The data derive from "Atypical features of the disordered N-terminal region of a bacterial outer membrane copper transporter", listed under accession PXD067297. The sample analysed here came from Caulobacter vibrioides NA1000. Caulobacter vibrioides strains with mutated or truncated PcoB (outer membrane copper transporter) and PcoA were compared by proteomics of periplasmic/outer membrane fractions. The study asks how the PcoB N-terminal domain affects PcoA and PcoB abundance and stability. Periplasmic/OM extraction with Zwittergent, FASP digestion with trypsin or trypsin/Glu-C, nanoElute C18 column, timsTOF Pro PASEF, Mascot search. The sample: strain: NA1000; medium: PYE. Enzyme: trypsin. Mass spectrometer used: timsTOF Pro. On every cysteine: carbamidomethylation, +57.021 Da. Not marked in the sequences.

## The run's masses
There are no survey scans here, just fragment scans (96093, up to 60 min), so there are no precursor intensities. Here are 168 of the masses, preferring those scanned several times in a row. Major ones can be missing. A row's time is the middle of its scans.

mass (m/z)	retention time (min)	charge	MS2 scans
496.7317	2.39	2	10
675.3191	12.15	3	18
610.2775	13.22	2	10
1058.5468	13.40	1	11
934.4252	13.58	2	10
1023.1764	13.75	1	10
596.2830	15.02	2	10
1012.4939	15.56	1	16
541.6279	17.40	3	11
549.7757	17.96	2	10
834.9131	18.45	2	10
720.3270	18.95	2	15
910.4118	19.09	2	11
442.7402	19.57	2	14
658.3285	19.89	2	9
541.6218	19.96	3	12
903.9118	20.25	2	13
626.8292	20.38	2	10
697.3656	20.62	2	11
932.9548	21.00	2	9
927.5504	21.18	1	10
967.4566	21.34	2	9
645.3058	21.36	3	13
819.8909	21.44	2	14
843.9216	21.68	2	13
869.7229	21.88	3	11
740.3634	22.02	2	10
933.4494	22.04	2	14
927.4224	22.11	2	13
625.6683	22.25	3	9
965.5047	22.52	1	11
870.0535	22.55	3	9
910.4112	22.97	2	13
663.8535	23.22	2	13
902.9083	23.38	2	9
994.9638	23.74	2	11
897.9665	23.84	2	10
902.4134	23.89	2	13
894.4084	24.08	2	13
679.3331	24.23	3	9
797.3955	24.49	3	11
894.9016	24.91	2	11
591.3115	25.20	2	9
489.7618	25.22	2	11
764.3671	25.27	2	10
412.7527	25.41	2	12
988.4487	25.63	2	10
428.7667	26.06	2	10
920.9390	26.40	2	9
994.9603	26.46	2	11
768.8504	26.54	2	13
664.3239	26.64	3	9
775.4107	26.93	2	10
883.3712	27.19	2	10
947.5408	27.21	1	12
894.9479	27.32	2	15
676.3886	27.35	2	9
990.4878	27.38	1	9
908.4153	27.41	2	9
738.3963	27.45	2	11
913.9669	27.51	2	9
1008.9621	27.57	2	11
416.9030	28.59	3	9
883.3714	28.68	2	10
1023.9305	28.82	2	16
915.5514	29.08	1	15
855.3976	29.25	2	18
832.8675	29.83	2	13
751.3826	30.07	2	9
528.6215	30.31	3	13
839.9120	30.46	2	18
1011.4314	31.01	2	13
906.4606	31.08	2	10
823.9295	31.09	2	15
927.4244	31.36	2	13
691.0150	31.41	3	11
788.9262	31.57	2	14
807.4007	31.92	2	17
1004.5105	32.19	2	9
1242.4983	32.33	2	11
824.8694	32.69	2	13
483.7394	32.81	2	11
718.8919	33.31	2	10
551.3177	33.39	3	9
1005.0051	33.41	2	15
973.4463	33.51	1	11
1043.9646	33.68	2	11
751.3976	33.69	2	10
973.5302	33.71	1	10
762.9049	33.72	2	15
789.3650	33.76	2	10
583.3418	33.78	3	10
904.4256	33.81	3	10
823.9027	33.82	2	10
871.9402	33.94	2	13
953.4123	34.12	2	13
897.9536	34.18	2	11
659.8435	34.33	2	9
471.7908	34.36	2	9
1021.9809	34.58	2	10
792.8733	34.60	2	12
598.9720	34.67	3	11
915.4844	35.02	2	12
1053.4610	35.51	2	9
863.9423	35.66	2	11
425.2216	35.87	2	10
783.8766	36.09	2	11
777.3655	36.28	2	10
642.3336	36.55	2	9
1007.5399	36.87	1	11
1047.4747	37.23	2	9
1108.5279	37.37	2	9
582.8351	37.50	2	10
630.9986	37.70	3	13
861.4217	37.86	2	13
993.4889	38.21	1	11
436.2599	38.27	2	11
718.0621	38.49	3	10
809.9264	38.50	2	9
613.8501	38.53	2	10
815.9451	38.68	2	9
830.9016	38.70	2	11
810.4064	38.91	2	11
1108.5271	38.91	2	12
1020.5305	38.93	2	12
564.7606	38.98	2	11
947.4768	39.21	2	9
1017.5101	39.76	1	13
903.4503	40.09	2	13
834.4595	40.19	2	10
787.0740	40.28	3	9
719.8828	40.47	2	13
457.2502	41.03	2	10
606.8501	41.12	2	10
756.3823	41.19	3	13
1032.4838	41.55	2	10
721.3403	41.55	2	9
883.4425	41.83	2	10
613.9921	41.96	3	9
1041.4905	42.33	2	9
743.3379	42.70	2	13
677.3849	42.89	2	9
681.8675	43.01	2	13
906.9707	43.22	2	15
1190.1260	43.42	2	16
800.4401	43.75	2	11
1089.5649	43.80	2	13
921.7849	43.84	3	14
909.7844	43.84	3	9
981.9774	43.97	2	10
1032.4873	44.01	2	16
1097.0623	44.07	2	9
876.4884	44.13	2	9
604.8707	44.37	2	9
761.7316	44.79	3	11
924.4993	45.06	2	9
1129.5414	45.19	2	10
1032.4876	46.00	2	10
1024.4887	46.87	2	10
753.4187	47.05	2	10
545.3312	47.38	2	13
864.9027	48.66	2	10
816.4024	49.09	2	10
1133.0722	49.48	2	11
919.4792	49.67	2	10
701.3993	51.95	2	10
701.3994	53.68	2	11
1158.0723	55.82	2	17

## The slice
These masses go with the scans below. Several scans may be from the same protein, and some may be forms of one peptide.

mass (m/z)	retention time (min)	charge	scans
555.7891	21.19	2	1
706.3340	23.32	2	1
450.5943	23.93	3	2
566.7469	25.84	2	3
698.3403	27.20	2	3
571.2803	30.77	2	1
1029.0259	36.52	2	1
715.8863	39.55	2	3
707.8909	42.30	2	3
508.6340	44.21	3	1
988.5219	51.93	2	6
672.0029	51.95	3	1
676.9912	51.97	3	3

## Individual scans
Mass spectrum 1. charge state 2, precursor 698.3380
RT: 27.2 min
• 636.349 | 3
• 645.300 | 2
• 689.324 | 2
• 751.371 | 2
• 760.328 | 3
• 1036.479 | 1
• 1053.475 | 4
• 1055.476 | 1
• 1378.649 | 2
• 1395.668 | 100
Annotation:
* 636.349 = y5
* 751.371 = y6 +D
* 645.300 = b5
* 760.328 = b6 +D
* 1036.479 = b8 +LY
* 689.324 = precursor-H2O++
* 1395.668 = precursor
Peptide call: MRELDDLYQGR
Confidence: 0.90
Source protein: Alanine dehydrogenase (CCNA_03689, A0A0H3CC84)

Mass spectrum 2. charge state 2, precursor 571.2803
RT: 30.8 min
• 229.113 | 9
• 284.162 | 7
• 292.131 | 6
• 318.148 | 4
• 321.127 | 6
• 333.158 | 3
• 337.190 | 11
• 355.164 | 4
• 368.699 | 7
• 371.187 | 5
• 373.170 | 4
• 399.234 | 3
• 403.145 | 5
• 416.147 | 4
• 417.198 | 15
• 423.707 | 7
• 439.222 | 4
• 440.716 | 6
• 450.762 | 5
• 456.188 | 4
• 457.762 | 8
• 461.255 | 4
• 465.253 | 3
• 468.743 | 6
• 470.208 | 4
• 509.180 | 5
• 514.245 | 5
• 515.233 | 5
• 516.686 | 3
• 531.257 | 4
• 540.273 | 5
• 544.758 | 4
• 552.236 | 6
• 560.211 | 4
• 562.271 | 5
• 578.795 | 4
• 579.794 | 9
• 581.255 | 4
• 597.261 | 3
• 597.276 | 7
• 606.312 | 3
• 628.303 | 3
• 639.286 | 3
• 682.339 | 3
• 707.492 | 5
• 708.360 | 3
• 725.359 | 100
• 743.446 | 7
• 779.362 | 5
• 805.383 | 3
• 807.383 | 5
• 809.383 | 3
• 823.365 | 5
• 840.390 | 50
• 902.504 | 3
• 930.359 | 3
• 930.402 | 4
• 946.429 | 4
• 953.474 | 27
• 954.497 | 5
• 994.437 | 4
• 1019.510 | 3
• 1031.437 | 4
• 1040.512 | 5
Annotation:
* 337.190 = y2 +W[Trp->Kynurenin]K
* 465.253 = y4 +GA
* 628.303 = y5 +Y
* 725.359 = y6 +P
* 840.390 = y7 +D
* 953.474 = y8 +I
* 1040.512 = y9 +S
* 417.198 = b4
* 514.245 = b5 +P
* 805.383 = b8 +YGA
* 823.365 = y7-NH3
* 284.162 = b3-H2O
* 562.271 = precursor-H2O++
* 292.131 = int YGA
Peptide call: TSIDPYGAW[Trp->Kynurenin]K
Confidence: 0.90
Source protein: Alanine dehydrogenase (CCNA_03689, A0A0H3CC84)

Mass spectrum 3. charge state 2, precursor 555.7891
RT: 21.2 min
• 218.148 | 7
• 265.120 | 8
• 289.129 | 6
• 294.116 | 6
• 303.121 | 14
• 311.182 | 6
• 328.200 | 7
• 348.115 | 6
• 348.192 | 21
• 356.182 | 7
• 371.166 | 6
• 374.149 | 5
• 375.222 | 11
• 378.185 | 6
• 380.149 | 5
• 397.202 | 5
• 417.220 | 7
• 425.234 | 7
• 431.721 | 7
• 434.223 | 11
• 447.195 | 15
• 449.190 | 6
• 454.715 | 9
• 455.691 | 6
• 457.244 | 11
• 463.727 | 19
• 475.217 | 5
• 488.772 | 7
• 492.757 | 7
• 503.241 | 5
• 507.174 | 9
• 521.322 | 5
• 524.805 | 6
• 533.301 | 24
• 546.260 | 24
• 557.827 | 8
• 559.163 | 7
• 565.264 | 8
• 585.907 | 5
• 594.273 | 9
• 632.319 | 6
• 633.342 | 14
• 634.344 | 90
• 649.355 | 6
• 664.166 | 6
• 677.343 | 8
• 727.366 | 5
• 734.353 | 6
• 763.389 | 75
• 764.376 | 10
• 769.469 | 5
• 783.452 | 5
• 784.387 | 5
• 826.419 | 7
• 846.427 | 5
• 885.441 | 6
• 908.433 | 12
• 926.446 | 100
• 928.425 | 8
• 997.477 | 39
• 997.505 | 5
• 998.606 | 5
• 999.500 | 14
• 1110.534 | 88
Annotation:
* 218.148 = y2 +AK
* 434.223 = y4 +TD
* 533.301 = y5 +V
* 634.344 = y6 +T
* 763.389 = y7 +E
* 926.446 = y8 +Y
* 463.727 = y8++
* 997.477 = y9 +A
* 348.192 = b3 +IAY
* 677.343 = b6 +ETV
* 908.433 = y8-H2O
* 454.715 = y8-H2O++
* 649.355 = a6
Peptide call: IAYETVTDAK
Confidence: 0.99
Source protein: Alanine dehydrogenase (CCNA_03689, A0A0H3CC84)

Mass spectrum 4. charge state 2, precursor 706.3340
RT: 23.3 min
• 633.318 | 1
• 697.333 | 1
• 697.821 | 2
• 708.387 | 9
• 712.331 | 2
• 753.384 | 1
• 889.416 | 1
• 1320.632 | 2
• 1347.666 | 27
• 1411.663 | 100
Annotation:
* 889.416 = b7
* 697.333 = precursor-H2O++
* 697.821 = precursor-NH3++
* 1411.663 = precursor
Peptide call: M[Oxidation]RELDDLYQGR
Confidence: 0.60
Source protein: Alanine dehydrogenase (CCNA_03689, A0A0H3CC84), if the peptide is right

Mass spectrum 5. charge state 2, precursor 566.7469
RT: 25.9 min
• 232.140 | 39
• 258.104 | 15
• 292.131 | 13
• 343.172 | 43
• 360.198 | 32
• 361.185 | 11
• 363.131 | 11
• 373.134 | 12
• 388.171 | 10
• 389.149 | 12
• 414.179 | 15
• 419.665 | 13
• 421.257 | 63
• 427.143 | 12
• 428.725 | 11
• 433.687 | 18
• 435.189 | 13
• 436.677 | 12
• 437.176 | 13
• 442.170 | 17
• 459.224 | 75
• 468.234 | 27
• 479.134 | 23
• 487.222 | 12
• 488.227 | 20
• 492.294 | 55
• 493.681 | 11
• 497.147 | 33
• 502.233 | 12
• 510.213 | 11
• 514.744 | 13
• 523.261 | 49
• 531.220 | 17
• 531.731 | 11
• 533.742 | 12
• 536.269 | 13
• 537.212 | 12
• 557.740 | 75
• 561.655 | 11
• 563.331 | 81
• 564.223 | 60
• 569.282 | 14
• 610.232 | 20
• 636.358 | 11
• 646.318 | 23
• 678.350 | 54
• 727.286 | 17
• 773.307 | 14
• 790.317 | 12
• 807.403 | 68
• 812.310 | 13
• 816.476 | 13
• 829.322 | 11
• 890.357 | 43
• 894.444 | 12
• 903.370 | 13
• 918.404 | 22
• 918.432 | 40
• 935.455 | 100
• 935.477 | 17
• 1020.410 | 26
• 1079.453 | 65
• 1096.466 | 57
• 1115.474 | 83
Against scan 1, the neutral mass is about 263.18 Da lighter. Shared peaks include scan 1's y5. Shifted by that mass: that scan's b6 to 497.147 (b4 here), b8 to 773.307 (b6 here).
Annotation:
* 232.140 = y2 +GR
* 360.198 = y3 +Q
* 523.261 = y4 +Y
* 636.358 = y5 +L
* 890.357 = y7 +D[Cation:Al]D
* 502.233 = y8++ +L
* 497.147 = b4
* 610.232 = b5 +L
* 773.307 = b6 +Y
* 343.172 = y3-NH3
* 436.677 = y7-H2O++
* 437.176 = y7-NH3++
* 479.134 = b4-H2O
* 557.740 = precursor-H2O++
Peptide call: ELDDLYQGR with an aluminium ion in place of three protons (+23.958 Da) (unlocalised)
Confidence: 0.90
Source protein: Alanine dehydrogenase (CCNA_03689, A0A0H3CC84)

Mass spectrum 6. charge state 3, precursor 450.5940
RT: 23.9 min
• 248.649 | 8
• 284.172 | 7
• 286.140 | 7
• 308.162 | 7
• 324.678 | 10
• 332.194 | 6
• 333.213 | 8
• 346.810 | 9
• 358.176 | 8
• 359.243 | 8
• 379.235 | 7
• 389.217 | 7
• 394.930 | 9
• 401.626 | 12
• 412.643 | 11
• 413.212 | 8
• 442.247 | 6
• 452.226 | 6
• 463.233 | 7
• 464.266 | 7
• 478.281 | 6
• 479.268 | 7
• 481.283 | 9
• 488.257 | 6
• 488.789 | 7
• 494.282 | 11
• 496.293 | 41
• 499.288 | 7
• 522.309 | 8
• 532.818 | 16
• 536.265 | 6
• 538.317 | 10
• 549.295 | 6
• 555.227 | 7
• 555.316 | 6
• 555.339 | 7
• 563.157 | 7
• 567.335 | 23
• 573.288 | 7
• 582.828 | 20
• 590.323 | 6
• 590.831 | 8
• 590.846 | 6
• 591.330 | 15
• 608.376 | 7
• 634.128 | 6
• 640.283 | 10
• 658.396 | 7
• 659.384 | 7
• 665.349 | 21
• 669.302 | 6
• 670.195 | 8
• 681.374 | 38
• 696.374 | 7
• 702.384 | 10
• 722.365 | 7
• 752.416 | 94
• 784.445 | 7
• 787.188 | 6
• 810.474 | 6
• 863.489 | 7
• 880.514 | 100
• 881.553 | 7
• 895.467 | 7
Annotation:
* 359.243 = y3 +LAR
* 496.293 = y4 +H
* 248.649 = y4++
* 567.335 = y5 +A
* 284.172 = y5++
* 681.374 = y6 +N
* 752.416 = y7 +A
* 880.514 = y8 +K
* 532.818 = y10++ +AL
* 590.323 = y11++ +D
* 286.140 = b3 +GLD
* 479.268 = y4-NH3
* 863.489 = y8-NH3
* 488.789 = y9-NH3++
Peptide call: GLDALKANAHLAR
Confidence: 0.99
Source protein: Alanine dehydrogenase (CCNA_03689, A0A0H3CC84)

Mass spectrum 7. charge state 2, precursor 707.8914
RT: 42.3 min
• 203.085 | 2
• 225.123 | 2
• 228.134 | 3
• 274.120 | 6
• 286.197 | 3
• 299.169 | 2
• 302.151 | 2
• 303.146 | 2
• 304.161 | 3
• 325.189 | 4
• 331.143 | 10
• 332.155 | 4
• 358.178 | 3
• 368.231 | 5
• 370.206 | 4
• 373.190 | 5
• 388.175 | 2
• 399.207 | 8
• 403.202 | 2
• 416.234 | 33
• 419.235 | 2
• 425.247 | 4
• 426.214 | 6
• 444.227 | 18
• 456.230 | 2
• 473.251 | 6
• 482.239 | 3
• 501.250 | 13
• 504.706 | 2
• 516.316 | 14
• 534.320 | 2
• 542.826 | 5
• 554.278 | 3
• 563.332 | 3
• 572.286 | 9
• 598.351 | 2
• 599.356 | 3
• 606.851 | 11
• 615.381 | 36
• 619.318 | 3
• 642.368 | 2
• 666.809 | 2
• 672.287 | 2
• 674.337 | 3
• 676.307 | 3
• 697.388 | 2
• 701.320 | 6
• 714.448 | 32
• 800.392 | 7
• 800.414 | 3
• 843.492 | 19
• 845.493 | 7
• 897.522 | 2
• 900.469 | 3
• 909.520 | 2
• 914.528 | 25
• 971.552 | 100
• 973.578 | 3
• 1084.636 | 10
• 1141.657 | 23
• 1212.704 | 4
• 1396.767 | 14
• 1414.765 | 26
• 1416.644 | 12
Annotation:
* 304.161 = y2 +ER
* 516.316 = y4 +VL
* 615.381 = y5 +V
* 714.448 = y6 +V
* 843.492 = y7 +E
* 914.528 = y8 +A
* 971.552 = y9 +G
* 1084.636 = y10 +L
* 542.826 = y10++
* 1141.657 = y11 +G
* 1212.704 = y12 +A
* 606.851 = y12++
* 642.368 = y13++ +A
* 203.085 = b2 +MA
* 274.120 = b3 +A
* 331.143 = b4 +G
* 444.227 = b5 +L
* 501.250 = b6 +G
* 572.286 = b7 +A
* 800.392 = b9 +EV
* 598.351 = y5-NH3
* 426.214 = b5-H2O
* 554.278 = b7-H2O
* 303.146 = a4
* 416.234 = a5
* 473.251 = a6
* 1414.765 = precursor
* 228.134 = int GLG
* 299.169 = int AGLG
Peptide call: MAAGLGAEVVVLER
Confidence: 0.99
Source protein: Alanine dehydrogenase (CCNA_03689, A0A0H3CC84)

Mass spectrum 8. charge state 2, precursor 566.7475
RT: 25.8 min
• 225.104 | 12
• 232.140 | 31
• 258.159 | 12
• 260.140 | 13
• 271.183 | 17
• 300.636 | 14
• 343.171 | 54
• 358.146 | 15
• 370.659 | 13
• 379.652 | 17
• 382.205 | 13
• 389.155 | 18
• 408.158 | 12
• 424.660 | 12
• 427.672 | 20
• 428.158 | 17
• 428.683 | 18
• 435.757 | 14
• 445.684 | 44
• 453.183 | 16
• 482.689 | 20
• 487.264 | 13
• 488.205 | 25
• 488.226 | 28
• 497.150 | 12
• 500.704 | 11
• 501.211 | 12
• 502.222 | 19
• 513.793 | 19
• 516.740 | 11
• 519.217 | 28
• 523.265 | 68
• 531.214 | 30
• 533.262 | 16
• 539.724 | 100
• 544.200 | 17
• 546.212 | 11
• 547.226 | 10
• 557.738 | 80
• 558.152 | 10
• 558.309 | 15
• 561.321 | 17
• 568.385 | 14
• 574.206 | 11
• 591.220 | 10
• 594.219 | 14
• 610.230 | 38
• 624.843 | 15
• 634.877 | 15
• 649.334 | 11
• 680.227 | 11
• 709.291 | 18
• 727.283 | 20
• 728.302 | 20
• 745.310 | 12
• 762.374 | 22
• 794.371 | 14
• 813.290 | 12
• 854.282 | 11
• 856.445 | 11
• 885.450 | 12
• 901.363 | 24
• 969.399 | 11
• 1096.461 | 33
The same precursor as scan 5 and at about the same time. Shared peaks include scan 5's b4, b5, y2, y4 and y8++.
Annotation:
* 232.140 = y2 +GR
* 523.265 = y4 +YQ
* 445.684 = y7++ +D[Cation:Al]DL
* 502.222 = y8++ +L
* 497.150 = b4
* 610.230 = b5 +L
* 901.363 = b7 +YQ
* 343.171 = y3-NH3
* 557.738 = precursor-H2O++
Peptide call: ELDDLYQGR plus an aluminium ion in place of three protons (+23.958 Da), site not determined
Confidence: 0.90
Source protein: Alanine dehydrogenase (CCNA_03689, A0A0H3CC84)

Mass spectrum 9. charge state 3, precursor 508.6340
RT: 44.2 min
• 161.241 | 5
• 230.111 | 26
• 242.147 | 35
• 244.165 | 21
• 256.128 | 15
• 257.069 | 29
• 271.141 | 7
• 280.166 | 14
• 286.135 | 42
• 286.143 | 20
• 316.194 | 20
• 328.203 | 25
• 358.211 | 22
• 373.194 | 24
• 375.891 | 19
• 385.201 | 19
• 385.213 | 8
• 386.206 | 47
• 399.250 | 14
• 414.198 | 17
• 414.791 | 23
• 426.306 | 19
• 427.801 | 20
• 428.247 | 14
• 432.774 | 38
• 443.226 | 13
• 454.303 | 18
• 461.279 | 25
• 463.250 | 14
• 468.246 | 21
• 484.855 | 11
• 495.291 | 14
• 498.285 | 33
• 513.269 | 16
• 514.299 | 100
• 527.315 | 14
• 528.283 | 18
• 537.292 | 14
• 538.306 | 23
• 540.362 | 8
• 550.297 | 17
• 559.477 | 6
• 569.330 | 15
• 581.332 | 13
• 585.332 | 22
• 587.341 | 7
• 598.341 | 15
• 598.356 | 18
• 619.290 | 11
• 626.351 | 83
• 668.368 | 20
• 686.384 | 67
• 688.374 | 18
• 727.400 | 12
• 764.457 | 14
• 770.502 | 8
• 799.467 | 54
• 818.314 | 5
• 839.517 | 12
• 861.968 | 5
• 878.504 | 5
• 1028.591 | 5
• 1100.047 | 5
Annotation:
* 244.165 = y2 +PK
* 514.299 = y6
* 585.332 = y7 +A
* 686.384 = y8 +T
* 799.467 = y9 +L
* 286.143 = b3 +ADV
* 385.213 = b4 +V
* 498.285 = b5 +I
* 626.351 = b7 +GA
* 668.368 = y8-H2O
* 598.356 = a7
* 271.141 = int AGAA
Peptide call: ADVVIGAVLTAGAAAPK
Confidence: 0.99
Source protein: Alanine dehydrogenase (CCNA_03689, A0A0H3CC84)

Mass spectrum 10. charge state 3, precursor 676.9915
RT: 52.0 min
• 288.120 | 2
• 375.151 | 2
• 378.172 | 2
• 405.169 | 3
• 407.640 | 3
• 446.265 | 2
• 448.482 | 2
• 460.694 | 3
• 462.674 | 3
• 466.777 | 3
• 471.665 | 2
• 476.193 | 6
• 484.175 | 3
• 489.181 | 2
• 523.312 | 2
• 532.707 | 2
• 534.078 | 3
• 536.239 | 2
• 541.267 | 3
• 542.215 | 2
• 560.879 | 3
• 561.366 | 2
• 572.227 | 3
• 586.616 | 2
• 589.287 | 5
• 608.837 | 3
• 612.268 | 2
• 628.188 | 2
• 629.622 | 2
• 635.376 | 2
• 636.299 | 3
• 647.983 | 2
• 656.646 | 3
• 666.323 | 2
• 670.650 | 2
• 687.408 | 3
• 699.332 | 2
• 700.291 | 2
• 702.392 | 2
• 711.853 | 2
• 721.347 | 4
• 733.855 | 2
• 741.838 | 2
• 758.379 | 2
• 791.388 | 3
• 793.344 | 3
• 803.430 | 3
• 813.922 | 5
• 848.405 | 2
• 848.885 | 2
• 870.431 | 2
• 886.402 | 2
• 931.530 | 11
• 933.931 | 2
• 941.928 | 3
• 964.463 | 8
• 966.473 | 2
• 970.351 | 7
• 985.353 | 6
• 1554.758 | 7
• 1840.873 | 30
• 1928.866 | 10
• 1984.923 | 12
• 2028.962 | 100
Annotation: no assignments
Peptide call: no reliable match

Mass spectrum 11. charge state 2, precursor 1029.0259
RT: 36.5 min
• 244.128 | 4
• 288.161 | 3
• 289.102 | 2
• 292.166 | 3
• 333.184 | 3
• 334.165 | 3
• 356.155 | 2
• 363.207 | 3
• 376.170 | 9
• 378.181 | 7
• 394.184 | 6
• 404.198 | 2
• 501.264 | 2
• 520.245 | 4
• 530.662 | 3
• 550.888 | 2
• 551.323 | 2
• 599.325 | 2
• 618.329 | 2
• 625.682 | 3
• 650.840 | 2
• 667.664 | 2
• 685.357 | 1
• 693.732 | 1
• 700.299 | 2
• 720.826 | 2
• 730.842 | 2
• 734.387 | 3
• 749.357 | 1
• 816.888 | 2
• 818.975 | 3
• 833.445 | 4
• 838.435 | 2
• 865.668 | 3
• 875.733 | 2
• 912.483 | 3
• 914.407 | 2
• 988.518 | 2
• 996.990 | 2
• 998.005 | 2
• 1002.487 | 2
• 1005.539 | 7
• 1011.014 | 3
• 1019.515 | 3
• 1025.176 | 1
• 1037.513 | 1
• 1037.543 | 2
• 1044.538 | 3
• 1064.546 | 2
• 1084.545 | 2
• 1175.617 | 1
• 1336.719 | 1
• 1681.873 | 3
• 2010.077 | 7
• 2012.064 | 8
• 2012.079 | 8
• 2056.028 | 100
Annotation: no assignments
Peptide call: unknown

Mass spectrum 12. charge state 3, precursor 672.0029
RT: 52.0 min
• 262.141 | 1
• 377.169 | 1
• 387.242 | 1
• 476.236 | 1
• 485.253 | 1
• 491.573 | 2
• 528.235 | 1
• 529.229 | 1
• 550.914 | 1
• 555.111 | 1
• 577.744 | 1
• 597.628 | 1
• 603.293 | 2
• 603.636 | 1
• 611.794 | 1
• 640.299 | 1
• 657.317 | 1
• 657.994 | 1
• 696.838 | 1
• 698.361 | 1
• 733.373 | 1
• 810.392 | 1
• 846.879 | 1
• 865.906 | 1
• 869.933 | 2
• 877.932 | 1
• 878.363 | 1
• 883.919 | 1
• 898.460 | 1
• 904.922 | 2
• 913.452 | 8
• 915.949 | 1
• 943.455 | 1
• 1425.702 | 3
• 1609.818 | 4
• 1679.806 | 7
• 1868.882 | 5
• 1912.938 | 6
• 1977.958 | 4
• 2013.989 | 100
Annotation:
* 1425.702 = y14
* 1609.818 = y16 +AL
* 869.933 = y17++ +E
* 913.452 = y18++ +S
* 1912.938 = y19 +S
* 476.236 = y9-H2O++
* 904.922 = y18-NH3++
Peptide call: TSSEALGNATLPFGLALADK with a potassium ion in place of a proton (+37.956 Da) (unlocalised)
Confidence: 0.40
Source protein: Alanine dehydrogenase (CCNA_03689, A0A0H3CC84), if the peptide is right

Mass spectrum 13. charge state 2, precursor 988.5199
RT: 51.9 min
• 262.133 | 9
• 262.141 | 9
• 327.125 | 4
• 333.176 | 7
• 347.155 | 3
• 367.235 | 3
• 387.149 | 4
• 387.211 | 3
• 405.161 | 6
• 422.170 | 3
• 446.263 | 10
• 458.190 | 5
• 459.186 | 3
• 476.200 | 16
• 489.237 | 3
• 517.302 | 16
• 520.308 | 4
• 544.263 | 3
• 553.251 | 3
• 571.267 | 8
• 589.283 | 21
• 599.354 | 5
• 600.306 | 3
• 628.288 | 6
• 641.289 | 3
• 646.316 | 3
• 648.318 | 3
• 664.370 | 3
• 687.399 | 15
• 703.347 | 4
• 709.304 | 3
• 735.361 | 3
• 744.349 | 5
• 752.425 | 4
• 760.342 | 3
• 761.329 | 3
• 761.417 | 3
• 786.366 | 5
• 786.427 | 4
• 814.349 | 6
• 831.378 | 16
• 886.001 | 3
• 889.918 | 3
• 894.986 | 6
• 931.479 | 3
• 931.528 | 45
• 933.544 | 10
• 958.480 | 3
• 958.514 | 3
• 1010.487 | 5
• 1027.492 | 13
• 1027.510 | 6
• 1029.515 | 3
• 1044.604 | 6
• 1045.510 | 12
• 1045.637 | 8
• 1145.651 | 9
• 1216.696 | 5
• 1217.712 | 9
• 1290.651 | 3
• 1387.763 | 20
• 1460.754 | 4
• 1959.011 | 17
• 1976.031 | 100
Annotation:
* 262.141 = y2 +DK
* 333.176 = y3 +A
* 446.263 = y4 +L
* 517.302 = y5 +A
* 687.399 = y7 +GL
* 931.528 = y9 +PF
* 1044.604 = y10 +L
* 1145.651 = y11 +T
* 1216.696 = y12 +A
* 1387.763 = y14 +GN
* 405.161 = b4
* 476.200 = b5 +A
* 589.283 = b6 +L
* 646.316 = b7 +G
* 760.342 = b8 +N
* 831.378 = b9 +A
* 1045.510 = b11 +TL
* 387.149 = b4-H2O
* 458.190 = b5-H2O
* 571.267 = b6-H2O
* 628.288 = b7-H2O
* 814.349 = b9-NH3
* 1027.510 = b11-H2O
* 1976.031 = precursor
* 599.354 = int PFGLAL
Peptide call: TSSEALGNATLPFGLALADK
Confidence: 0.99
Source protein: Alanine dehydrogenase (CCNA_03689, A0A0H3CC84)

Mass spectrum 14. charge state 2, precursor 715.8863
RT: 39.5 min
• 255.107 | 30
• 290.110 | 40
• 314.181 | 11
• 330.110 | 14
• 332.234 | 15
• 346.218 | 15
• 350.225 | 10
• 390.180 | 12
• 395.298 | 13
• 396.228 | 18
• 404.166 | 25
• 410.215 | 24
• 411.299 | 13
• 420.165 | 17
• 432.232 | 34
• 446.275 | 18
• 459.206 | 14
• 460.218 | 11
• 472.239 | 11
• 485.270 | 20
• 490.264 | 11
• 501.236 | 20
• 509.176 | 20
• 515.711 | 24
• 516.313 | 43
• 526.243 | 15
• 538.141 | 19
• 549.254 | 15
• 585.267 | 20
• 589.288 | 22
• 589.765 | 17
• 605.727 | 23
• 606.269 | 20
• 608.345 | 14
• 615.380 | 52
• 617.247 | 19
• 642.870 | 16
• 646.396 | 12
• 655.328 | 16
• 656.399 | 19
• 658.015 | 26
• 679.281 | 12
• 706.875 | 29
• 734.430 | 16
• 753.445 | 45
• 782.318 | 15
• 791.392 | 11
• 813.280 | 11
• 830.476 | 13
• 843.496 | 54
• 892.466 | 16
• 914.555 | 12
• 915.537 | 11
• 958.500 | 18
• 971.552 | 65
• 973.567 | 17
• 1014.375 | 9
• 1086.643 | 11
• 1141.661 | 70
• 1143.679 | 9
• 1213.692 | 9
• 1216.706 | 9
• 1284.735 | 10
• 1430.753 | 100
Compared with scan 7, this peptide measures about 15.99 Da heavier. The peaks in common include scan 7's y4, y5, y7, y9 and y11. Moved by the same mass: that scan's b5 to 460.218.
Annotation:
* 516.313 = y4
* 615.380 = y5 +V
* 843.496 = y7 +EV
* 971.552 = y9 +GA
* 1141.661 = y11 +GL
* 460.218 = b5
* 706.875 = precursor-H2O++
* 411.299 = int VVVL
Peptide call: M[Oxidation]AAGLGAEVVVLER
Confidence: 0.90
Source protein: Alanine dehydrogenase (CCNA_03689, A0A0H3CC84)

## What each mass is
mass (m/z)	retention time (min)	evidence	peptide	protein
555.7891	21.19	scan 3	IAYETVTDAK	Alanine dehydrogenase (A0A0H3CC84)
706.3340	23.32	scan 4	M[Oxidation]RELDDLYQGR (uncertain)	Alanine dehydrogenase (A0A0H3CC84), if the peptide is right
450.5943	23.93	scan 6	GLDALKANAHLAR	Alanine dehydrogenase (A0A0H3CC84)
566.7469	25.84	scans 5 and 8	ELDDLYQGR with an aluminium ion in place of three protons (+23.958 Da); the site is not settled	Alanine dehydrogenase (A0A0H3CC84)
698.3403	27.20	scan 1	MRELDDLYQGR	Alanine dehydrogenase (A0A0H3CC84)
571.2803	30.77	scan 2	TSIDPYGAW[Trp->Kynurenin]K	Alanine dehydrogenase (A0A0H3CC84)
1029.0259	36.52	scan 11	unlabelled	-
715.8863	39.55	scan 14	M[Oxidation]AAGLGAEVVVLER	Alanine dehydrogenase (A0A0H3CC84)
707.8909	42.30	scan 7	MAAGLGAEVVVLER	Alanine dehydrogenase (A0A0H3CC84)
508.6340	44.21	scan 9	ADVVIGAVLTAGAAAPK	Alanine dehydrogenase (A0A0H3CC84)
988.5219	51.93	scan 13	TSSEALGNATLPFGLALADK	Alanine dehydrogenase (A0A0H3CC84)
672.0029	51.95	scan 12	TSSEALGNATLPFGLALADK plus a potassium ion in place of a proton (+37.956 Da), site not determined (only a guess)	Alanine dehydrogenase (A0A0H3CC84), if the peptide is right
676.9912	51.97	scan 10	unlabelled	-

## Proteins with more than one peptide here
- Scans 1, 2, 3, 5, 6, 7, 8, 9, 13 and 14: 8 peptides of Alanine dehydrogenase (CCNA_03689, A0A0H3CC84). These scans cover residues 115-124, 186-199, 204-214, 232-248, 308-340 and 361-370 of its 370 residues. Scans 4 and 12 may belong here too.